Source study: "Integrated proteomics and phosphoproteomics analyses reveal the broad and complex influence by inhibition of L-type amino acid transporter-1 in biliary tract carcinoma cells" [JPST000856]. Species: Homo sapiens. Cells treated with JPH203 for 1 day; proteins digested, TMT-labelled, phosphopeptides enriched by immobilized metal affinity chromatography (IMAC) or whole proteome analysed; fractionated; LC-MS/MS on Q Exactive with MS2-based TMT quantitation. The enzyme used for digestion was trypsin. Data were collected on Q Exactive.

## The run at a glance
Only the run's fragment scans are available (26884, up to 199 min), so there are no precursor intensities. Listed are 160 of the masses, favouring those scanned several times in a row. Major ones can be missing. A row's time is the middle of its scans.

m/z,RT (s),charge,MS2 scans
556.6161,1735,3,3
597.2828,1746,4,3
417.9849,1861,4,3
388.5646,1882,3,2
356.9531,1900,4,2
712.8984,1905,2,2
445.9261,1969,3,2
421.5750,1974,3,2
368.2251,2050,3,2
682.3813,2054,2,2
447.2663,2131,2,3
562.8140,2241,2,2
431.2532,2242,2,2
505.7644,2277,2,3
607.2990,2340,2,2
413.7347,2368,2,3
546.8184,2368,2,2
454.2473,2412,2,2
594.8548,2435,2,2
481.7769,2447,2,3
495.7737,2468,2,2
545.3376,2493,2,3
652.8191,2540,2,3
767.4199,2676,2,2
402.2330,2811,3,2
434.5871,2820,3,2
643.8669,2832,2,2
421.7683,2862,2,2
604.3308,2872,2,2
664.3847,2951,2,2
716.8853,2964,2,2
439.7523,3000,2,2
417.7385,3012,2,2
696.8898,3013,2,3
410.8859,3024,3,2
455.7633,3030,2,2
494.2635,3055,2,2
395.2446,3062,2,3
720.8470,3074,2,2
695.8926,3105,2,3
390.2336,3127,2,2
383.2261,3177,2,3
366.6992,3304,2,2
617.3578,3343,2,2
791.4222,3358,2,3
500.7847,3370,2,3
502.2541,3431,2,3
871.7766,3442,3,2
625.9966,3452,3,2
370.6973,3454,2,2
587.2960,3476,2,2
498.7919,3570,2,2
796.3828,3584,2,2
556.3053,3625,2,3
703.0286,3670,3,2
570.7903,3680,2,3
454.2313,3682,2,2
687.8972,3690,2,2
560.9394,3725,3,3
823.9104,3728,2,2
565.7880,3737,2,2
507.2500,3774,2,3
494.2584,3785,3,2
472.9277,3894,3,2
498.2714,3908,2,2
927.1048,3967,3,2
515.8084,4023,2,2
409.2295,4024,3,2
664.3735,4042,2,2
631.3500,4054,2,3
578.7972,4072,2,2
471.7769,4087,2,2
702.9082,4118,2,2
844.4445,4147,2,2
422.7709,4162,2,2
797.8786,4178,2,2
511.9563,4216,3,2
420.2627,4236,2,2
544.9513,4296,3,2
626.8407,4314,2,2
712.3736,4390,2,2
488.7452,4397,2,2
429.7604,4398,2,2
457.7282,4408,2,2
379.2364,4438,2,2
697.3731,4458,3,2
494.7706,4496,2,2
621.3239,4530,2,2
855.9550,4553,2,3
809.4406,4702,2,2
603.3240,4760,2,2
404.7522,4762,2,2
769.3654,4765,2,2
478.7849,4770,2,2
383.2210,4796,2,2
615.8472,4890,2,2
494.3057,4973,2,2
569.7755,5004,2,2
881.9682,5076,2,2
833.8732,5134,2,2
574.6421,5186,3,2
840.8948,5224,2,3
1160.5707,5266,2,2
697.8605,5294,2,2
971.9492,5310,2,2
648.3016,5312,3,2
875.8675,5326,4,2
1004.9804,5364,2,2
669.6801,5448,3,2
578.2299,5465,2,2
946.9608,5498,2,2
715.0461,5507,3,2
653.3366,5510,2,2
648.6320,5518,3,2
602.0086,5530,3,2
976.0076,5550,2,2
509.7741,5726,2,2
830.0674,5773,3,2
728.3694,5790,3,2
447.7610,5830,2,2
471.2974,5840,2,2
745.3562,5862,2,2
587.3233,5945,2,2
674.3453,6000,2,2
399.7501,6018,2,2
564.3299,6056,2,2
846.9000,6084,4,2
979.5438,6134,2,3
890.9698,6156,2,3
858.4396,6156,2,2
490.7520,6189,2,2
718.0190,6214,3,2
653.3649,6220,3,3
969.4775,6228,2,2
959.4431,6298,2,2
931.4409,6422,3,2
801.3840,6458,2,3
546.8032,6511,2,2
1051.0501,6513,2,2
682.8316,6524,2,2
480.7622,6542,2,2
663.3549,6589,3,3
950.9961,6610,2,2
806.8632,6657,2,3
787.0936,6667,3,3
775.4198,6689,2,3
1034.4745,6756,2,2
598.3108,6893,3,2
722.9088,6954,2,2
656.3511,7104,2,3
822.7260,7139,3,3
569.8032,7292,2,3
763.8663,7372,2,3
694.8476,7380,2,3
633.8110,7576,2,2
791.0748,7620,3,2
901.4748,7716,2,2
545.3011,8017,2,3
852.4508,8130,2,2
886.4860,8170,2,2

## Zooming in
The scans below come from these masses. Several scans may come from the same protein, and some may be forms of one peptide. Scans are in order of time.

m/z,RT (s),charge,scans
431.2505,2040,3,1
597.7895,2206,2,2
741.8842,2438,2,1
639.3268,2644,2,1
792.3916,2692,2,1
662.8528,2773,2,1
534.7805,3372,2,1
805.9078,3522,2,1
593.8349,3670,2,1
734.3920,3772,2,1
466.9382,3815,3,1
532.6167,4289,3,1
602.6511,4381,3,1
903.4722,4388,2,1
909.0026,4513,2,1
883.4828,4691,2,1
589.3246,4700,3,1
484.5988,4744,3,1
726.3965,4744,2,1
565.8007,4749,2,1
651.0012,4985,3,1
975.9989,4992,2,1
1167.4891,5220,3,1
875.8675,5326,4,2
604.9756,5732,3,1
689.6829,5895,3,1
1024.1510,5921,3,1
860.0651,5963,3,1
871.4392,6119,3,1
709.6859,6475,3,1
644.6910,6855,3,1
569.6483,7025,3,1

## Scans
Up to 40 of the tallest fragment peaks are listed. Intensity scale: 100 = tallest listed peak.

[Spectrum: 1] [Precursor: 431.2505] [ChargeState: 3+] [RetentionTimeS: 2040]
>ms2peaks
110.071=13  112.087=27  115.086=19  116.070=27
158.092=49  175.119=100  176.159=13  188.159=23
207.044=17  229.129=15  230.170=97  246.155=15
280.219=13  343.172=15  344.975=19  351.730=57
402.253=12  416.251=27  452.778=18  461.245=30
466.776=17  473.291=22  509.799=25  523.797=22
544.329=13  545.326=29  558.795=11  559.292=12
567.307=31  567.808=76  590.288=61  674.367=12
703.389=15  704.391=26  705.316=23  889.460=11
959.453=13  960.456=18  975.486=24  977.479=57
First choice: (+229.16)-K(+229.16)DETNAR - confident, 99%
Annotated peaks: 175.119 (y1); 246.155 (y2); 461.245 (y4); 590.288 (y5); 705.316 (y6); 351.730 (b2++); 416.251 (b3++); 466.776 (b4++); 523.797 (b5++); 158.092 (y1-NH3); 229.129 (y2-NH3); 343.172 (y3-NH3); 112.087 (imm. R-NH3); 230.170 (whole tag)

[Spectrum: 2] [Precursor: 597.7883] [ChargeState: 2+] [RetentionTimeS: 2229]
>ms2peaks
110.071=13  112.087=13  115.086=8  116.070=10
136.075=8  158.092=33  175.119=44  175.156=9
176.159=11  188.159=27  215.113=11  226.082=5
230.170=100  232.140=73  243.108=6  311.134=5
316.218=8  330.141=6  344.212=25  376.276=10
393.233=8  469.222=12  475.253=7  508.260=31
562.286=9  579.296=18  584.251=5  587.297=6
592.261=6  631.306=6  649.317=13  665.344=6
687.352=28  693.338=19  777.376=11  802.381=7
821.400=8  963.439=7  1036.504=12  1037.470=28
First choice: (+229.16)-NMSSAGADGR - confident, 99%
Annotated peaks: 175.119 (y1); 232.140 (y2); 344.212 (b1); 475.253 (b2); 562.286 (b3); 649.317 (b4); 777.376 (b6); 963.439 (b8); 158.092 (y1-NH3); 215.113 (y2-NH3); 330.141 (y3-NH3); 631.306 (b4-H2O); 316.218 (a1); 112.087 (imm. R-NH3); 230.170 (whole tag)

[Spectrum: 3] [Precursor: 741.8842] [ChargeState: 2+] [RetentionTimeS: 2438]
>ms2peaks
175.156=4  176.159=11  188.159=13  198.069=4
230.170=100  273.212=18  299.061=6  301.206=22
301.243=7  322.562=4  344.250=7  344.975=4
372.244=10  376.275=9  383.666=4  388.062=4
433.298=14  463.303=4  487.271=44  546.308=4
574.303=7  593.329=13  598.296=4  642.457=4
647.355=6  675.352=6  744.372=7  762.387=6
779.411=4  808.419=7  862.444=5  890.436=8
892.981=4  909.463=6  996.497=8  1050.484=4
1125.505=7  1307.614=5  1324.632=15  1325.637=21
First choice: (+229.16)-AADSTSQC(+57.02)GK(+229.16) - confident, 99%
Annotated peaks: 376.275 (y1); 433.298 (y2); 593.329 (y3); 808.419 (y5); 909.463 (y6); 996.497 (y7); 301.206 (b1); 372.244 (b2); 487.271 (b3); 574.303 (b4); 675.352 (b5); 762.387 (b6); 890.436 (b7); 1050.484 (b8); 744.372 (b6-H2O); 273.212 (a1); 344.250 (a2); 546.308 (a4); 647.355 (a5); 862.444 (a7); 230.170 (whole tag)

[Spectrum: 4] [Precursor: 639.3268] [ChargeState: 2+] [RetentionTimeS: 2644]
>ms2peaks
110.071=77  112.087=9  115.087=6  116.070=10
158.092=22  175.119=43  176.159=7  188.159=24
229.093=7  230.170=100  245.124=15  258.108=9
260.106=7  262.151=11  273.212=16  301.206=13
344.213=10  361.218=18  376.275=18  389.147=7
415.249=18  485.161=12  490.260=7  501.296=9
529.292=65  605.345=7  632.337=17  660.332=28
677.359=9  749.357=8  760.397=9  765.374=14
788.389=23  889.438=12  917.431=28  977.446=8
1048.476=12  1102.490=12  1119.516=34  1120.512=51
First choice: (+229.16)-ANNMQEVSR - confident, 99%
Annotated peaks: 175.119 (y1); 262.151 (y2); 361.218 (y3); 490.260 (y4); 749.357 (y6); 977.446 (y8); 301.206 (b1); 415.249 (b2); 529.292 (b3); 660.332 (b4); 788.389 (b5); 917.431 (b6); 158.092 (y1-NH3); 245.124 (y2-NH3); 273.212 (a1); 501.296 (a3); 632.337 (a4); 760.397 (a5); 889.438 (a6); 229.093 (internal NN); 258.108 (internal QE); 260.106 (internal MQ); 389.147 (internal MQE); 112.087 (imm. R-NH3); 230.170 (whole tag)

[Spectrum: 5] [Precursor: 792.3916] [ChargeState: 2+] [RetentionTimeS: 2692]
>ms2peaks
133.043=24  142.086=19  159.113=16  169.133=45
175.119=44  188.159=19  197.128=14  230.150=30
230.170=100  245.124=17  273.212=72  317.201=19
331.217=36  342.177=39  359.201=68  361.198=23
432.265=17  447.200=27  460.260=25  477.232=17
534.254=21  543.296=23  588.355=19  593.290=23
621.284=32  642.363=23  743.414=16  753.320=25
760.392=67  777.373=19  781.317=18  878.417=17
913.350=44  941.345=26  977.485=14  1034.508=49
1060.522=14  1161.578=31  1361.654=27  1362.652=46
First choice: (+229.16)-ETM(+15.99)VTSTTEPSR - confident, 98%
Annotated peaks: 175.119 (y1); 359.201 (y3); 777.373 (y7); 878.417 (y8); 977.485 (y9); 460.260 (b2); 245.124 (y2-NH3); 342.177 (y3-NH3); 1060.522 (y10-CH4SO); 1161.578 (y11-CH4SO); 543.296 (b3-CH4SO); 642.363 (b4-CH4SO); 743.414 (b5-CH4SO); 331.217 (a1); 432.265 (a2); 760.392 (prec-CH4SO++); 230.170 (whole tag)

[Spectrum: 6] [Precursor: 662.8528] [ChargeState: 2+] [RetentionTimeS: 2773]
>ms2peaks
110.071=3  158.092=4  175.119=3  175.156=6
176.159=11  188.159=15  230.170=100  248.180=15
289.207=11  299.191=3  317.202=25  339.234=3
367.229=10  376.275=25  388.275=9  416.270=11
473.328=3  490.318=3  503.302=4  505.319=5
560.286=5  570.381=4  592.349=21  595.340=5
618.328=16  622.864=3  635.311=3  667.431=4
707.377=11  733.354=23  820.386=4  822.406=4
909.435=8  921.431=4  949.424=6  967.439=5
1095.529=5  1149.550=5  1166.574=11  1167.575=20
First choice: (+229.16)-SVSDDSEK(+229.16) - confident, 99%
Annotated peaks: 376.275 (y1); 505.319 (y2); 592.349 (y3); 707.377 (y4); 822.406 (y5); 909.435 (y6); 317.202 (b1); 416.270 (b2); 503.302 (b3); 618.328 (b4); 733.354 (b5); 820.386 (b6); 949.424 (b7); 289.207 (a1); 388.275 (a2); 921.431 (a7); 230.170 (whole tag)

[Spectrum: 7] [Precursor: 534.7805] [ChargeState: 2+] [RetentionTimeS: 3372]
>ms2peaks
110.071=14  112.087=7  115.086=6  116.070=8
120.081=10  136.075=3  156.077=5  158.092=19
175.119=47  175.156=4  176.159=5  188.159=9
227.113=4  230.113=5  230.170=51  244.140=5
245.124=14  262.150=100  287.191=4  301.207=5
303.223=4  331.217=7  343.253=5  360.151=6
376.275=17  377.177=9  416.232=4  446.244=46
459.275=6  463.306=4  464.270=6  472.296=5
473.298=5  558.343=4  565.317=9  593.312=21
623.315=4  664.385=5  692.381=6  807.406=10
First choice: (+229.16)-TDFVN(+0.98)SR - confident, 99%
Annotated peaks: 175.119 (y1); 262.150 (y2); 377.177 (y3); 623.315 (y5); 331.217 (b1); 446.244 (b2); 593.312 (b3); 692.381 (b4); 807.406 (b5); 158.092 (y1-NH3); 244.140 (y2-H2O); 245.124 (y2-NH3); 360.151 (y3-NH3); 230.113 (y4-NH3++); 303.223 (a1); 565.317 (a3); 664.385 (a4); 112.087 (imm. R-NH3); 120.081 (imm. F); 230.170 (whole tag)

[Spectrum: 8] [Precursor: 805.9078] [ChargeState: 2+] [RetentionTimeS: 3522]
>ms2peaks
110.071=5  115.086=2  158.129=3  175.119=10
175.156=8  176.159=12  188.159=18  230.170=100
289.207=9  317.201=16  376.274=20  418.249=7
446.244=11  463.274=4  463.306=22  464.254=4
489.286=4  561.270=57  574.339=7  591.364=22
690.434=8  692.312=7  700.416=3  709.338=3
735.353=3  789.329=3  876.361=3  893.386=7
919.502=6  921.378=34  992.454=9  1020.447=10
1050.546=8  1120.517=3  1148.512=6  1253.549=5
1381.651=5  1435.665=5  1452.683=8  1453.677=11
First choice: (+229.16)-SEDMDNVQSK(+229.16) - confident, 99%
Annotated peaks: 376.274 (y1); 463.306 (y2); 591.364 (y3); 690.434 (y4); 919.502 (y6); 1050.546 (y7); 317.201 (b1); 446.244 (b2); 561.270 (b3); 692.312 (b4); 921.378 (b6); 1020.447 (b7); 1148.512 (b8); 574.339 (y3-NH3); 789.329 (b5-H2O); 289.207 (a1); 418.249 (a2); 893.386 (a6); 992.454 (a7); 1120.517 (a8); 230.170 (whole tag)

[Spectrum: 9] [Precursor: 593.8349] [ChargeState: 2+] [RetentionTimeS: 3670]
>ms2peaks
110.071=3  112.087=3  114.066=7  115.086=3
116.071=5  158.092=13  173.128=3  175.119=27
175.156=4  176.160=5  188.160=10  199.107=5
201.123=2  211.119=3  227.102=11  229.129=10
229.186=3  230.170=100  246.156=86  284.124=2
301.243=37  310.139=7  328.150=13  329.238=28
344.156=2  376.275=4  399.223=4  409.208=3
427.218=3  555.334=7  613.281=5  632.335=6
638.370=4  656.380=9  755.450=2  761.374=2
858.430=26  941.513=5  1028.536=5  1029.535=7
First choice: (+229.16)-VPETVADAR - confident, 99%
Annotated peaks: 175.119 (y1); 246.156 (y2); 632.335 (y6); 761.374 (y7); 858.430 (y8); 329.238 (b1); 555.334 (b3); 656.380 (b4); 755.450 (b5); 941.513 (b7); 158.092 (y1-NH3); 229.129 (y2-NH3); 344.156 (y3-NH3); 638.370 (b4-H2O); 301.243 (a1); 173.128 (internal TV-CO); 199.107 (internal PE-CO); 201.123 (internal TV); 227.102 (internal PE); 310.139 (internal PET-H2O); 328.150 (internal PET); 427.218 (internal PETV); 613.281 (internal PETVAD); 112.087 (imm. R-NH3); 230.170 (whole tag)

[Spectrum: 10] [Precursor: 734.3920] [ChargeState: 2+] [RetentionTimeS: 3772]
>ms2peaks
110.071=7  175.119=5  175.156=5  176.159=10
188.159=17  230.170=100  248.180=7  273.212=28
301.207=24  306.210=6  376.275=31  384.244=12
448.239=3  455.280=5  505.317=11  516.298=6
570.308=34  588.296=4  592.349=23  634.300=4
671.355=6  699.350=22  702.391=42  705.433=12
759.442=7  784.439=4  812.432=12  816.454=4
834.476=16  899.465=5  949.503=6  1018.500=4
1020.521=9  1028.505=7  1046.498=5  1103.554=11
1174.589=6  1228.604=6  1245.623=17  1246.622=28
First choice: (+229.16)-AM(+15.99)ADELSEK(+229.16) - confident, 99%
Annotated peaks: 376.275 (y1); 505.317 (y2); 592.349 (y3); 705.433 (y4); 834.476 (y5); 949.503 (y6); 301.207 (b1); 448.239 (b2); 634.300 (b4); 384.244 (b2-CH4SO); 455.280 (b3-CH4SO); 570.308 (b4-CH4SO); 699.350 (b5-CH4SO); 812.432 (b6-CH4SO); 899.465 (b7-CH4SO); 1028.505 (b8-CH4SO); 273.212 (a1); 702.391 (prec-CH4SO++); 230.170 (whole tag)

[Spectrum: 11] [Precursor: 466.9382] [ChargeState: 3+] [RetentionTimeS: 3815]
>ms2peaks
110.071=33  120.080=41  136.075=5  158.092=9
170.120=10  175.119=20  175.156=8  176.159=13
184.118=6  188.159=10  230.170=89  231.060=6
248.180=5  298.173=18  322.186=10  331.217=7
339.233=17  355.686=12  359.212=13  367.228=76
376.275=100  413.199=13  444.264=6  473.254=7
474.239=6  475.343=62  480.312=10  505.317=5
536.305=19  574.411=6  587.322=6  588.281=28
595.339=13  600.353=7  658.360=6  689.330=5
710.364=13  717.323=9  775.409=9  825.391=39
First choice: (+229.16)-HLN(+0.98)DDVVK(+229.16) - confident, 99%
Annotated peaks: 376.275 (y1); 475.343 (y2); 574.411 (y3); 367.228 (b1); 184.118 (b1++); 480.312 (b2); 595.339 (b3); 298.173 (b3++); 710.364 (b4); 355.686 (b4++); 825.391 (b5); 413.199 (b5++); 339.233 (a1); 231.060 (internal N(+0.98)D); 110.071 (imm. H); 230.170 (whole tag)

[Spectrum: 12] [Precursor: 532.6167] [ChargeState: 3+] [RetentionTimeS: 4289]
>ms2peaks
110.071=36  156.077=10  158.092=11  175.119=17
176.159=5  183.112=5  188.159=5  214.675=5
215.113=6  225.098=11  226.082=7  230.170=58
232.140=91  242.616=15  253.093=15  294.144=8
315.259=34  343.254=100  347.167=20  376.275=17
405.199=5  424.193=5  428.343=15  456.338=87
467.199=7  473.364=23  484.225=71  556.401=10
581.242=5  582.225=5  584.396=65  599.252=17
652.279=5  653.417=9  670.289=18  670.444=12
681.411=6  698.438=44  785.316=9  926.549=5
First choice: (+229.16)-LIQNLDAN(+0.98)HDGR - confident, 99%
Annotated peaks: 175.119 (y1); 232.140 (y2); 347.167 (y3); 484.225 (y4); 242.616 (y4++); 599.252 (y5); 670.289 (y6); 785.316 (y7); 343.254 (b1); 456.338 (b2); 584.396 (b3); 698.438 (b4); 926.549 (b6); 158.092 (y1-NH3); 215.113 (y2-NH3); 467.199 (y4-NH3); 581.242 (y5-H2O); 582.225 (y5-NH3); 652.279 (y6-H2O); 681.411 (b4-NH3); 315.259 (a1); 428.343 (a2); 556.401 (a3); 670.444 (a4); 225.098 (internal N(+0.98)H-CO); 253.093 (internal N(+0.98)H); 110.071 (imm. H); 230.170 (whole tag)

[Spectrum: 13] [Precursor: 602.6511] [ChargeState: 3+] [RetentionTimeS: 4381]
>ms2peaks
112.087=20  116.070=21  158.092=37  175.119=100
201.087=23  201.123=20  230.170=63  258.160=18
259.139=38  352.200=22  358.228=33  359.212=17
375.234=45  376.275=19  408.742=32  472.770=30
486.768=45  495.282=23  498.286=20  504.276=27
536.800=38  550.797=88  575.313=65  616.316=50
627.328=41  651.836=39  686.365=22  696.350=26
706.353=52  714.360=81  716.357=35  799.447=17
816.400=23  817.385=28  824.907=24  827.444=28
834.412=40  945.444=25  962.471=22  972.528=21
First choice: (+229.16)-ERESLQQMAEVTR - confident, 99%
Annotated peaks: 175.119 (y1); 375.234 (y3); 504.276 (y4); 575.313 (y5); 706.353 (y6); 834.412 (y7); 962.471 (y8); 359.212 (b1); 258.160 (b2++); 972.528 (b6); 486.768 (b6++); 550.797 (b7++); 616.316 (b8++); 651.836 (b9++); 716.357 (b10++); 158.092 (y1-NH3); 259.139 (y2-NH3); 816.400 (y7-H2O); 817.385 (y7-NH3); 945.444 (y8-NH3); 498.286 (b2-NH3); 627.328 (b3-NH3); 714.360 (b4-NH3); 827.444 (b5-NH3); 201.087 (internal AE); 201.123 (internal SL); 112.087 (imm. R-NH3); 230.170 (whole tag)

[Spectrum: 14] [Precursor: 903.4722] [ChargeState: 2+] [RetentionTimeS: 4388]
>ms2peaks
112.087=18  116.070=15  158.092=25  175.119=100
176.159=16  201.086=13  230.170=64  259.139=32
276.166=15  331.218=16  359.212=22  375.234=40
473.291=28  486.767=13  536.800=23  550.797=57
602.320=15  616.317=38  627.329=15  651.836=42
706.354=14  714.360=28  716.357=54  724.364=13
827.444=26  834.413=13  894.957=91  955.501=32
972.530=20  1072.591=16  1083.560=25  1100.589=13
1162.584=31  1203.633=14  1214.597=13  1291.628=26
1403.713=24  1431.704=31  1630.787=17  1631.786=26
The same neutral mass as scan 13, at another charge and at about the same time. Shared peaks include that scan's b7++, b8++, b9++, b10++, y1, y3, y6 and y7.
First choice: (+229.16)-ERESLQQMAEVTR - confident, 99%
Annotated peaks: 175.119 (y1); 276.166 (y2); 375.234 (y3); 706.354 (y6); 834.413 (y7); 1162.584 (y10); 1291.628 (y11); 724.364 (y12++); 359.212 (b1); 972.530 (b6); 486.767 (b6++); 1100.589 (b7); 550.797 (b7++); 616.317 (b8++); 651.836 (b9++); 1431.704 (b10); 716.357 (b10++); 158.092 (y1-NH3); 259.139 (y2-NH3); 627.329 (b3-NH3); 714.360 (b4-NH3); 827.444 (b5-NH3); 955.501 (b6-NH3); 1083.560 (b7-NH3); 1214.597 (b8-NH3); 331.218 (a1); 1072.591 (a7); 1403.713 (a10); 894.957 (prec-NH3++); 201.086 (internal AE); 112.087 (imm. R-NH3); 230.170 (whole tag)

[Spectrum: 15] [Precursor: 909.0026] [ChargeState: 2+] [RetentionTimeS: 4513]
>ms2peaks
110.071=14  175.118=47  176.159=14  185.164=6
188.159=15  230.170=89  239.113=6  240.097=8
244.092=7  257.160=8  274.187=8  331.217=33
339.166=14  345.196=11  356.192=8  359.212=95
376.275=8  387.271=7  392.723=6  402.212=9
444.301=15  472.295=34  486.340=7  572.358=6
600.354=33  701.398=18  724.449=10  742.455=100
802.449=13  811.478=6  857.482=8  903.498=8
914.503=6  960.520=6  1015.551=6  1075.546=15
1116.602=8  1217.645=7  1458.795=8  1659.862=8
First choice: (+229.16)-EIQTTTGN(+0.98)QQVLVR - confident, 99%
Annotated peaks: 175.118 (y1); 274.187 (y2); 387.271 (y3); 486.340 (y4); 742.455 (y6); 857.482 (y7); 914.503 (y8); 1015.551 (y9); 1116.602 (y10); 1217.645 (y11); 1458.795 (y13); 359.212 (b1); 472.295 (b2); 600.354 (b3); 701.398 (b4); 802.449 (b5); 903.498 (b6); 960.520 (b7); 1075.546 (b8); 257.160 (y2-NH3); 331.217 (a1); 444.301 (a2); 572.358 (a3); 244.092 (internal N(+0.98)Q); 356.192 (internal QQV); 230.170 (whole tag)

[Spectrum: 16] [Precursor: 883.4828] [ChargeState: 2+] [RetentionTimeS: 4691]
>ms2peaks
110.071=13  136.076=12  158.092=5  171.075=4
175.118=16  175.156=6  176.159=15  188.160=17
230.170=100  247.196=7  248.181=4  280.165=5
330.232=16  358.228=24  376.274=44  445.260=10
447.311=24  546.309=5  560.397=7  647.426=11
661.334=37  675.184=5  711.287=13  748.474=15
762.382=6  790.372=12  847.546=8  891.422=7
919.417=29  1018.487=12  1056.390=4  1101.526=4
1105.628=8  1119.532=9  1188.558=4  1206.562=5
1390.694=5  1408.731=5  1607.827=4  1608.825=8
First choice: (+229.16)-QSTDEEVTSLAK(+229.16) - confident, 99%
Annotated peaks: 376.274 (y1); 447.311 (y2); 560.397 (y3); 647.426 (y4); 748.474 (y5); 847.546 (y6); 1105.628 (y8); 1408.731 (y11); 358.228 (b1); 445.260 (b2); 546.309 (b3); 661.334 (b4); 790.372 (b5); 919.417 (b6); 1018.487 (b7); 1119.532 (b8); 1206.562 (b9); 1390.694 (b11); 1101.526 (b8-H2O); 1188.558 (b9-H2O); 330.232 (a1); 762.382 (a5); 891.422 (a6); 230.170 (whole tag)

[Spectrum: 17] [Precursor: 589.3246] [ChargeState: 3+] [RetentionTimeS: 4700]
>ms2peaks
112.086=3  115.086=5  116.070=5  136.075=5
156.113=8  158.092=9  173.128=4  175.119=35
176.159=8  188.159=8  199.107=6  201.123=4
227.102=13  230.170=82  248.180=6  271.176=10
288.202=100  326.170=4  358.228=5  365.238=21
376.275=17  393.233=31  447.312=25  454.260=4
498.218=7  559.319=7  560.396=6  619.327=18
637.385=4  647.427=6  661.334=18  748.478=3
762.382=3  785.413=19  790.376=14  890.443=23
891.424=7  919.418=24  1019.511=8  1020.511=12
The same neutral mass as scan 16, in a different charge state and at about the same time. Recurring here: scan 16's b4, b5, b6, y1, y2, y3, y4 and y5.
First choice: (+229.16)-QSTDEEVTSLAK(+229.16) - confident, 99%
Annotated peaks: 376.275 (y1); 447.312 (y2); 560.396 (y3); 647.427 (y4); 748.478 (y5); 358.228 (b1); 661.334 (b4); 790.376 (b5); 919.418 (b6); 762.382 (a5); 891.424 (a6); 230.170 (whole tag)

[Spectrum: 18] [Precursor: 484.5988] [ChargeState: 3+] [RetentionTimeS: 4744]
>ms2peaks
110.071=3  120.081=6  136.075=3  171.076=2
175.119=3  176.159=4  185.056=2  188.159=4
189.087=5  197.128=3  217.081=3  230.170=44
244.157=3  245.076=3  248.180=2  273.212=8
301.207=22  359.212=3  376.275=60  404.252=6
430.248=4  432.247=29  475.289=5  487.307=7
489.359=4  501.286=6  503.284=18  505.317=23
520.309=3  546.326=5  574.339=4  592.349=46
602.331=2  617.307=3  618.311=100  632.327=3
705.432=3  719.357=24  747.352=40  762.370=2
Compared with scan 10, the neutral mass is about 15.99 Da lighter. Recurring here: that scan's b1, y1, y2, y3 and y4. Shifted by that mass: scan 10's b2 to 432.247, b4 to 618.311.
First choice: (+229.16)-AMADELSEK(+229.16) - confident, 99%
Annotated peaks: 376.275 (y1); 505.317 (y2); 592.349 (y3); 705.432 (y4); 301.207 (b1); 432.247 (b2); 503.284 (b3); 618.311 (b4); 747.352 (b5); 487.307 (y2-H2O); 244.157 (y2-H2O++); 574.339 (y3-H2O); 273.212 (a1); 404.252 (a2); 475.289 (a3); 719.357 (a5); 189.087 (internal SE-CO); 217.081 (internal SE); 245.076 (internal DE); 230.170 (whole tag)

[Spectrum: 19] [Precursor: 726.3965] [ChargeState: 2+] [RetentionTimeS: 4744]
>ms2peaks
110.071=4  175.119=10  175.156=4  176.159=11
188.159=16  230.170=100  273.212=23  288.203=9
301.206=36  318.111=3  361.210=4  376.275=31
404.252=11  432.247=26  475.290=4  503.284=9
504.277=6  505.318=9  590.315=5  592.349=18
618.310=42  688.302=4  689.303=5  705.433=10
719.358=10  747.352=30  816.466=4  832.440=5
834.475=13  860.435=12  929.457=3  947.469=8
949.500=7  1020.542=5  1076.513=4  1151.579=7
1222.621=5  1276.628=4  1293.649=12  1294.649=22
Same neutral mass as scan 18, in a different charge state and at about the same time. Shared peaks include that scan's b2, b3, b4, b5, y1, y2, y3 and y4.
First choice: (+229.16)-AMADELSEK(+229.16) - confident, 99%
Annotated peaks: 376.275 (y1); 505.318 (y2); 592.349 (y3); 705.433 (y4); 834.475 (y5); 949.500 (y6); 1020.542 (y7); 1151.579 (y8); 301.206 (b1); 432.247 (b2); 503.284 (b3); 618.310 (b4); 747.352 (b5); 860.435 (b6); 947.469 (b7); 1076.513 (b8); 816.466 (y5-H2O); 929.457 (b7-H2O); 273.212 (a1); 404.252 (a2); 475.290 (a3); 719.358 (a5); 318.111 (internal MAD); 230.170 (whole tag)
Probable co-eluting peptide: (+229.16)-MATGIEDSELR, charge 2, m/z 725.87; its peaks: 175.119 (y1); 288.203 (y2); 504.277 (y4); 590.315 (b4); 832.440 (b6); 1276.628 (b10)

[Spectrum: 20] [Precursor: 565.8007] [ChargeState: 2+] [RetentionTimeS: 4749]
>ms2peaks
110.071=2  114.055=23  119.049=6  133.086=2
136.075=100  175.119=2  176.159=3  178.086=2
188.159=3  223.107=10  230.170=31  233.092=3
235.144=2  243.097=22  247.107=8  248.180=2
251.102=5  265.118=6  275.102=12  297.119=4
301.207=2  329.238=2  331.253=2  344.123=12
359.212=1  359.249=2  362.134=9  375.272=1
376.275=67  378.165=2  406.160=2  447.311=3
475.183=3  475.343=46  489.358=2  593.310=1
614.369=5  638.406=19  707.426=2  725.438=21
First choice: (+42.01)-AEYSYVK(+229.16) - confident, 99%
Annotated peaks: 376.275 (y1); 475.343 (y2); 638.406 (y3); 725.438 (y4); 114.055 (b1); 243.097 (b2); 406.160 (b3); 359.249 (y1-NH3); 707.426 (y4-H2O); 475.183 (b4-H2O); 378.165 (a3); 223.107 (internal YS-CO); 233.092 (internal YS-H2O); 251.102 (internal YS); 136.075 (imm. Y); 230.170 (whole tag)

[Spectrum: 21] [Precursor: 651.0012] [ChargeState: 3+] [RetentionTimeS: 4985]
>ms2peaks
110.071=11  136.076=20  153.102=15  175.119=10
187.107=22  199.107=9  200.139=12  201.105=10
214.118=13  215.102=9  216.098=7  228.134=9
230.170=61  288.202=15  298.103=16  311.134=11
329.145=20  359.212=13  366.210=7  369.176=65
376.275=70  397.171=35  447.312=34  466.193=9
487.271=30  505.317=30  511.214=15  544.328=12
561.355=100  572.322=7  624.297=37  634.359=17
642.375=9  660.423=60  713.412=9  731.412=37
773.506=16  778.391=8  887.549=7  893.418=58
First choice: (+229.16)-EQYQDVPMPEEK(+229.16) - confident, 99%
Annotated peaks: 376.275 (y1); 505.317 (y2); 634.359 (y3); 731.412 (y4); 366.210 (y4++); 359.212 (b1); 487.271 (b2); 778.391 (b4); 893.418 (b5); 136.076 (imm. Y); 230.170 (whole tag)

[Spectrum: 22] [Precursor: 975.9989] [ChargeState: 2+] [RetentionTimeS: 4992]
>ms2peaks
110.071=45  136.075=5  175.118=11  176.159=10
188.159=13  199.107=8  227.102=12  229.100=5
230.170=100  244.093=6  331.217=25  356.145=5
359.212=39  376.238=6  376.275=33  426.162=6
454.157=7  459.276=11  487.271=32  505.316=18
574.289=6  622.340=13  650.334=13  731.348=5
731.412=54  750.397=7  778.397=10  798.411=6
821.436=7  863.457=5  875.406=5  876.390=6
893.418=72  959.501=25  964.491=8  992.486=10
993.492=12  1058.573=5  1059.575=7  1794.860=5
Same neutral mass as scan 21, at another charge and at about the same time. The peaks in common include that scan's b1, b2, b4, b5, y1, y2 and y4.
First choice: (+229.16)-EQYQDVPMPEEK(+229.16) - confident, 99%
Annotated peaks: 376.275 (y1); 505.316 (y2); 731.412 (y4); 959.501 (y6); 1058.573 (y7); 359.212 (b1); 487.271 (b2); 650.334 (b3); 778.397 (b4); 893.418 (b5); 992.486 (b6); 875.406 (b5-H2O); 876.390 (b5-NH3); 331.217 (a1); 459.276 (a2); 622.340 (a3); 750.397 (a4); 964.491 (a6); 199.107 (internal PE-CO); 227.102 (internal PE); 229.100 (internal PM); 244.093 (internal QD); 356.145 (internal PEE); 136.075 (imm. Y); 230.170 (whole tag); 993.492 (b6 iso1); 1059.575 (y7 iso1)

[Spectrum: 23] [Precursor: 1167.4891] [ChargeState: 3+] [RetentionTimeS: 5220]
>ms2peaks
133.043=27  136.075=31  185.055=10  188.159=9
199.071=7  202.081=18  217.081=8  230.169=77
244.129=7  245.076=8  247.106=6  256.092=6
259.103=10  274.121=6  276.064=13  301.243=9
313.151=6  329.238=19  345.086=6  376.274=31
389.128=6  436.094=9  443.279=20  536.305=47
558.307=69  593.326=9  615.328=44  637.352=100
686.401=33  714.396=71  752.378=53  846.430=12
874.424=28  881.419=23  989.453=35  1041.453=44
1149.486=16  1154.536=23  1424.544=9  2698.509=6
First choice: (+229.16)-VNDGVC(+57.02)DC(+57.02)C(+57.02)DGTDEYNSGVIC(+57.02)EN(+0.98)TC(+57.02)K(+229.16) - confident, 99%
Annotated peaks: 376.274 (y1); 536.305 (y2); 637.352 (y3); 752.378 (y4); 881.419 (y5); 1041.453 (y6); 1154.536 (y7); 329.238 (b1); 443.279 (b2); 558.307 (b3); 615.328 (b4); 714.396 (b5); 874.424 (b6); 989.453 (b7); 1149.486 (b8); 1424.544 (b10); 301.243 (a1); 686.401 (a5); 846.430 (a6); 199.071 (internal TD-H2O); 202.081 (internal NS); 217.081 (internal TD); 244.129 (internal SGV); 245.076 (internal DE); 259.103 (internal NSG); 274.121 (internal IC(+57.02)); 276.064 (internal C(+57.02)D); 389.128 (internal DGTD); 436.094 (internal C(+57.02)DC(+57.02)); 133.043 (imm. C(cam)); 136.075 (imm. Y); 230.169 (whole tag)

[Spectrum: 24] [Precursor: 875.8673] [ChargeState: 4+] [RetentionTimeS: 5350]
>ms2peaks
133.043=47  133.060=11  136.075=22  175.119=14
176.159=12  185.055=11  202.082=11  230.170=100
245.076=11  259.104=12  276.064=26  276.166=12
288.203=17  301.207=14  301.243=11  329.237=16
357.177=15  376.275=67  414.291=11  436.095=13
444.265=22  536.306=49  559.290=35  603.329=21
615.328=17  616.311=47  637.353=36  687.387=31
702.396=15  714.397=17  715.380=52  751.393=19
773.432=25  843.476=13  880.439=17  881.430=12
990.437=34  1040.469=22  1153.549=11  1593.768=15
Same neutral mass as scan 23, at another charge, but 2 min later. A modification may sit on another residue here, which would move the fragments between the two sites. Recurring here: that scan's b1, y1, y2 and y3.
First choice: (+229.16)-VN(+0.98)DGVC(+57.02)DC(+57.02)C(+57.02)DGTDEYNSGVIC(+57.02)ENTC(+57.02)K(+229.16) - confident, 99%
Annotated peaks: 376.275 (y1); 536.306 (y2); 637.353 (y3); 751.393 (y4); 880.439 (y5); 1040.469 (y6); 1153.549 (y7); 329.237 (b1); 444.265 (b2); 559.290 (b3); 616.311 (b4); 715.380 (b5); 990.437 (b7); 301.243 (a1); 687.387 (a5); 202.082 (internal NS); 245.076 (internal DE); 259.104 (internal NSG); 276.064 (internal C(+57.02)D); 436.095 (internal C(+57.02)DC(+57.02)); 133.043 (imm. C(cam)); 136.075 (imm. Y); 230.170 (whole tag)

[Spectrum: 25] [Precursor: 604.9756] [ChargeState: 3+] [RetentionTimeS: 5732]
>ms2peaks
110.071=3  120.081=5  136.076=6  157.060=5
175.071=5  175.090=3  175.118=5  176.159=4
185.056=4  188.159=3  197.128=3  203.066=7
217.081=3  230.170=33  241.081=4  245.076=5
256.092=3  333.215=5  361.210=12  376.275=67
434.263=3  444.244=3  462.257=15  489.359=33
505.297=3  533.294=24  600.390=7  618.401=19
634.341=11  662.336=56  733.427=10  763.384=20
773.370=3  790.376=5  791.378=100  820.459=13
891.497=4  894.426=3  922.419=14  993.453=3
First choice: (+229.16)-MTAEEMASDELK(+229.16) - confident, 99%
Annotated peaks: 376.275 (y1); 489.359 (y2); 618.401 (y3); 733.427 (y4); 820.459 (y5); 891.497 (y6); 361.210 (b1); 462.257 (b2); 533.294 (b3); 662.336 (b4); 791.378 (b5); 922.419 (b6); 993.453 (b7); 600.390 (y3-H2O); 444.244 (b2-H2O); 773.370 (b5-H2O); 333.215 (a1); 434.263 (a2); 505.297 (a3); 634.341 (a4); 763.384 (a5); 894.426 (a6); 175.071 (internal SD-CO); 185.056 (internal SD-H2O); 203.066 (internal SD); 217.081 (internal DE-CO); 245.076 (internal DE); 230.170 (whole tag)

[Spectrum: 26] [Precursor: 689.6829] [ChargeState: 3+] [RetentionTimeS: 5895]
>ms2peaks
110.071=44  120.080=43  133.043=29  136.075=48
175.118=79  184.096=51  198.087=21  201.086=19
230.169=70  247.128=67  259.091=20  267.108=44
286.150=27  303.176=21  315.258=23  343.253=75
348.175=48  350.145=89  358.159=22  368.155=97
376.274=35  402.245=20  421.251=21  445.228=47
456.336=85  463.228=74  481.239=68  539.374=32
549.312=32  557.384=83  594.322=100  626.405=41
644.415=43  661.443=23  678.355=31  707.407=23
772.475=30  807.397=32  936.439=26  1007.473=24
First choice: (+229.16)-LLTSQC(+57.02)GAAEEEFVQR - confident, 99%
Annotated peaks: 175.118 (y1); 303.176 (y2); 402.245 (y3); 549.312 (y4); 678.355 (y5); 807.397 (y6); 936.439 (y7); 1007.473 (y8); 343.253 (b1); 456.336 (b2); 557.384 (b3); 644.415 (b4); 772.475 (b5); 286.150 (y2-NH3); 539.374 (b3-H2O); 626.405 (b4-H2O); 315.258 (a1); 201.086 (internal AE); 259.091 (internal EE); 120.080 (imm. F); 133.043 (imm. C(cam)); 230.169 (whole tag)

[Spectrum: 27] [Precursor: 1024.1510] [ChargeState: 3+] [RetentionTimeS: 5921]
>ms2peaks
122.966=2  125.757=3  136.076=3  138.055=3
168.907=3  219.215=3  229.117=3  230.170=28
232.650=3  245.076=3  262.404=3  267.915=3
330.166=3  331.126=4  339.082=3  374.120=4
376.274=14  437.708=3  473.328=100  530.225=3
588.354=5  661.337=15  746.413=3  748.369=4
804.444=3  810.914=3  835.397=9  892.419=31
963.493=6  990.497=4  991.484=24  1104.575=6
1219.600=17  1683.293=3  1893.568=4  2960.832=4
First choice: (+229.16)-ATGSDSSGVIDLTMDDEESGASQDPK(+229.16) - probable, 90%
Annotated peaks: 376.274 (y1); 473.328 (y2); 588.354 (y3); 661.337 (b5); 748.369 (b6); 835.397 (b7); 892.419 (b8); 991.484 (b9); 1104.575 (b10); 1219.600 (b11); 963.493 (a9); 229.117 (internal ID); 245.076 (internal DE); 330.166 (internal DLT); 331.126 (internal SQD); 374.120 (internal DEE); 230.170 (whole tag)

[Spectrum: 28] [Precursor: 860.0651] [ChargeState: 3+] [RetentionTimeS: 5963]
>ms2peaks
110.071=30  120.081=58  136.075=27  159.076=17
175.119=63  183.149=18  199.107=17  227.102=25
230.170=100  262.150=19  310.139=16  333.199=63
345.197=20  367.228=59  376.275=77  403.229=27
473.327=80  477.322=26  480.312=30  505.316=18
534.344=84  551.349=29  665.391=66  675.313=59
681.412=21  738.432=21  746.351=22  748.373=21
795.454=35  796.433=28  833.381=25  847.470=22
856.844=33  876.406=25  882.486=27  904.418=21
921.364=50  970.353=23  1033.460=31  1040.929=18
First choice: (+229.16)-HLANMMGEDPETFTQEDIDR - probable, 90%
Annotated peaks: 175.119 (y1); 403.229 (y3); 876.406 (y7); 367.228 (b1); 480.312 (b2); 551.349 (b3); 665.391 (b4); 333.199 (b4++); 796.433 (b5); 1040.929 (y18-H2O++); 110.071 (imm. H); 120.081 (imm. F); 230.170 (whole tag)

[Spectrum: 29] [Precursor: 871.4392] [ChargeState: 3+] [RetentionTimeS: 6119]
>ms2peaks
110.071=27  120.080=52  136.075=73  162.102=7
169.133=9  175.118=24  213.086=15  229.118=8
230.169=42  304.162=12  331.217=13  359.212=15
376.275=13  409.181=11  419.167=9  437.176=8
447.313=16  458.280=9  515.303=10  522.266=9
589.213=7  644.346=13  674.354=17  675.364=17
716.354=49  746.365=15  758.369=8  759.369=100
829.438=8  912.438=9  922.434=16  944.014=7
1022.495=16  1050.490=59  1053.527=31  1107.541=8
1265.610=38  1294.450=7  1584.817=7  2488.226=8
First choice: (+229.16)-EVGEDYQIAIPDSHLPVSEER - confident, 99%
Annotated peaks: 175.118 (y1); 304.162 (y2); 716.354 (y6); 829.438 (y7); 1053.527 (y9); 1265.610 (y11); 359.212 (b1); 458.280 (b2); 515.303 (b3); 644.346 (b4); 759.369 (b5); 922.434 (b6); 1050.490 (b7); 331.217 (a1); 1022.495 (a7); 213.086 (internal PD); 437.176 (internal PDSH); 110.071 (imm. H); 136.075 (imm. Y); 230.169 (whole tag)

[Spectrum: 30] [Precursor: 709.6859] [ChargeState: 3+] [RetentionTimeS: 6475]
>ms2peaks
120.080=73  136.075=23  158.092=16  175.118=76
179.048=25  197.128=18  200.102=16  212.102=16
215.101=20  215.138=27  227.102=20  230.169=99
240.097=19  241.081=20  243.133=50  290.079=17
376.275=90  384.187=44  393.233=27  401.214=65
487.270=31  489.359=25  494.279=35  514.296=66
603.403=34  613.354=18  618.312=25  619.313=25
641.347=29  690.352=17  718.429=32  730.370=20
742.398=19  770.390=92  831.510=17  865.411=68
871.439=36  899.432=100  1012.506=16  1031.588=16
First choice: (+229.16)-YTFEEIQQETDIPER - confident, 99%
Annotated peaks: 175.118 (y1); 401.214 (y3); 514.296 (y4); 730.370 (y6); 393.233 (b1); 494.279 (b2); 641.347 (b3); 770.390 (b4); 899.432 (b5); 1012.506 (b6); 158.092 (y1-NH3); 384.187 (y3-NH3); 613.354 (a3); 742.398 (a4); 871.439 (a5); 215.138 (internal EI-CO); 227.102 (internal PE); 243.133 (internal EI); 120.080 (imm. F); 136.075 (imm. Y); 230.169 (whole tag)

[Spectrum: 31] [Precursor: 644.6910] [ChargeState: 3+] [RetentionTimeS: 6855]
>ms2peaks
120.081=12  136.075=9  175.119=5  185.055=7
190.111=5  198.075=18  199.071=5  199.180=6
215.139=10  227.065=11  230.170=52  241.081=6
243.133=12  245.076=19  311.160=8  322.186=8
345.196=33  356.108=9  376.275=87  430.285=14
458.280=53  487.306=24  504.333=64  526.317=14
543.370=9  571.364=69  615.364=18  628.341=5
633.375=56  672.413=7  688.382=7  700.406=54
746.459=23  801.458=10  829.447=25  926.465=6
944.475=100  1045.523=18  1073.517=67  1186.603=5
First choice: (+229.16)-DLLEEDELLEQK(+229.16) - confident, 99%
Annotated peaks: 376.275 (y1); 504.333 (y2); 633.375 (y3); 746.459 (y4); 345.196 (b1); 458.280 (b2); 571.364 (b3); 700.406 (b4); 829.447 (b5); 944.475 (b6); 1073.517 (b7); 1186.603 (b8); 487.306 (y2-NH3); 615.364 (y3-H2O); 926.465 (b6-H2O); 430.285 (a2); 543.370 (a3); 672.413 (a4); 801.458 (a5); 1045.523 (a7); 215.139 (internal LE-CO); 227.065 (internal ED-H2O); 243.133 (internal LE); 245.076 (internal ED); 230.170 (whole tag)

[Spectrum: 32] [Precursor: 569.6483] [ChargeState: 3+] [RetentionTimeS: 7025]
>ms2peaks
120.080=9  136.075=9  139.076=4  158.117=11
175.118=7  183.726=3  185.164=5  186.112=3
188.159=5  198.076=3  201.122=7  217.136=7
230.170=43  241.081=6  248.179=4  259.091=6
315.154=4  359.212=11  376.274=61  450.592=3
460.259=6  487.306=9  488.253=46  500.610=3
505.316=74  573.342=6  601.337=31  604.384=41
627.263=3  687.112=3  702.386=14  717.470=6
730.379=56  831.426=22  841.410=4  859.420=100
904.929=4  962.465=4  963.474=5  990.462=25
First choice: (+229.16)-EELEEMLVEK(+229.16) - confident, 99%
Annotated peaks: 376.274 (y1); 505.316 (y2); 604.384 (y3); 717.470 (y4); 359.212 (b1); 488.253 (b2); 601.337 (b3); 730.379 (b4); 859.420 (b5); 990.462 (b6); 487.306 (y2-H2O); 841.410 (b5-H2O); 460.259 (a2); 573.342 (a3); 702.386 (a4); 831.426 (a5); 962.465 (a6); 241.081 (internal EE-H2O); 259.091 (internal EE); 230.170 (whole tag)

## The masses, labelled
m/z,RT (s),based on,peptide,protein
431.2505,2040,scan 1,(+229.16)-K(+229.16)DETNAR,TCEA1
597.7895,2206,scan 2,(+229.16)-NMSSAGADGR,PKP2
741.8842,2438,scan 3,(+229.16)-AADSTSQC(+57.02)GK(+229.16),ATF7IP
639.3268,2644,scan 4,(+229.16)-ANNMQEVSR,CLPB
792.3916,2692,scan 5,(+229.16)-ETM(+15.99)VTSTTEPSR,PRKCSH
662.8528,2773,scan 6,(+229.16)-SVSDDSEK(+229.16),CUL3
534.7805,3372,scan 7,(+229.16)-TDFVN(+0.98)SR,PKP2
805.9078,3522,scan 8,(+229.16)-SEDMDNVQSK(+229.16),ATF7IP
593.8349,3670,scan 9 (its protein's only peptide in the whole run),(+229.16)-VPETVADAR,FDX1 (rests on one peptide)
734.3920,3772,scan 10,(+229.16)-AM(+15.99)ADELSEK(+229.16),CAV1
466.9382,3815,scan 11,(+229.16)-HLN(+0.98)DDVVK(+229.16),CAV1
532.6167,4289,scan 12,(+229.16)-LIQNLDAN(+0.98)HDGR,S100A16
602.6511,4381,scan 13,(+229.16)-ERESLQQMAEVTR,PRKCSH
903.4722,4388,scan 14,(+229.16)-ERESLQQMAEVTR,PRKCSH
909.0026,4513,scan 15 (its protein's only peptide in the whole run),(+229.16)-EIQTTTGN(+0.98)QQVLVR,RDH11 (rests on one peptide)
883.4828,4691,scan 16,(+229.16)-QSTDEEVTSLAK(+229.16),TCEA1
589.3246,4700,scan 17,(+229.16)-QSTDEEVTSLAK(+229.16),TCEA1
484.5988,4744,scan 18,(+229.16)-AMADELSEK(+229.16),CAV1
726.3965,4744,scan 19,(+229.16)-AMADELSEK(+229.16),CAV1
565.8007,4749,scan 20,(+42.01)-AEYSYVK(+229.16),FRG1
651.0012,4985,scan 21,(+229.16)-EQYQDVPMPEEK(+229.16),PKP2
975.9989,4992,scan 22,(+229.16)-EQYQDVPMPEEK(+229.16),PKP2
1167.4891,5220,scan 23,(+229.16)-VNDGVC(+57.02)DC(+57.02)C(+57.02)DGTDEYNSGVIC(+57.02)EN(+0.98)TC(+57.02)K(+229.16),PRKCSH
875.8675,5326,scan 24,(+229.16)-VN(+0.98)DGVC(+57.02)DC(+57.02)C(+57.02)DGTDEYNSGVIC(+57.02)ENTC(+57.02)K(+229.16),PRKCSH
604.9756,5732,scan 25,(+229.16)-MTAEEMASDELK(+229.16),TCEA1
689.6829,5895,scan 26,(+229.16)-LLTSQC(+57.02)GAAEEEFVQR,MRPS9
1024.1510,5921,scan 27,(+229.16)-ATGSDSSGVIDLTMDDEESGASQDPK(+229.16),ATF7IP
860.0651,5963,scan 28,(+229.16)-HLANMMGEDPETFTQEDIDR,MRPS9
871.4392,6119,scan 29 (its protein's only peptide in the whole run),(+229.16)-EVGEDYQIAIPDSHLPVSEER,ARHGEF12 (rests on one peptide)
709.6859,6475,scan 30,(+229.16)-YTFEEIQQETDIPER,CUL3
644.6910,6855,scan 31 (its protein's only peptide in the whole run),(+229.16)-DLLEEDELLEQK(+229.16),PTPN23 (rests on one peptide)
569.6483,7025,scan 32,(+229.16)-EELEEMLVEK(+229.16),MRPS9

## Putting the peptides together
- Scans 1, 16, 17 and 25: 3 peptides of Transcription elongation factor A protein 1 (TCEA1, P23193). These scans cover residues 56-67, 117-123 and 223-234 of its 301 residues.
- Scans 2, 7, 21 and 22: 3 peptides of Plakophilin-2 (PKP2, Q99959). These scans cover residues 564-573, 657-668 and 865-871 of its 881 residues.
- Scans 3, 8 and 27: 3 peptides of Activating transcription factor 7-interacting protein 1 (ATF7IP, Q6VMQ6). These scans cover residues 559-568 and 948-983 of its 1270 residues.
- Scans 5, 13, 14, 23 and 24: 3 peptides of Glucosidase 2 subunit beta (PRKCSH, P14314). These scans cover residues 92-117, 123-135 and 488-499 of its 528 residues.
- Scans 6 and 30: 2 peptides of Cullin-3 (CUL3, Q13618). These scans cover residues 445-452 and 611-625 of its 768 residues.
- Scans 10, 11, 18 and 19: 2 peptides of Caveolin-1 (CAV1, Q03135). These scans cover residues 31-39 and 58-65 of its 178 residues.
- Scans 26, 28 and 32: 3 peptides of Small ribosomal subunit protein uS9m (MRPS9, P82933). These scans cover residues 87-106, 203-212 and 228-243 of its 396 residues.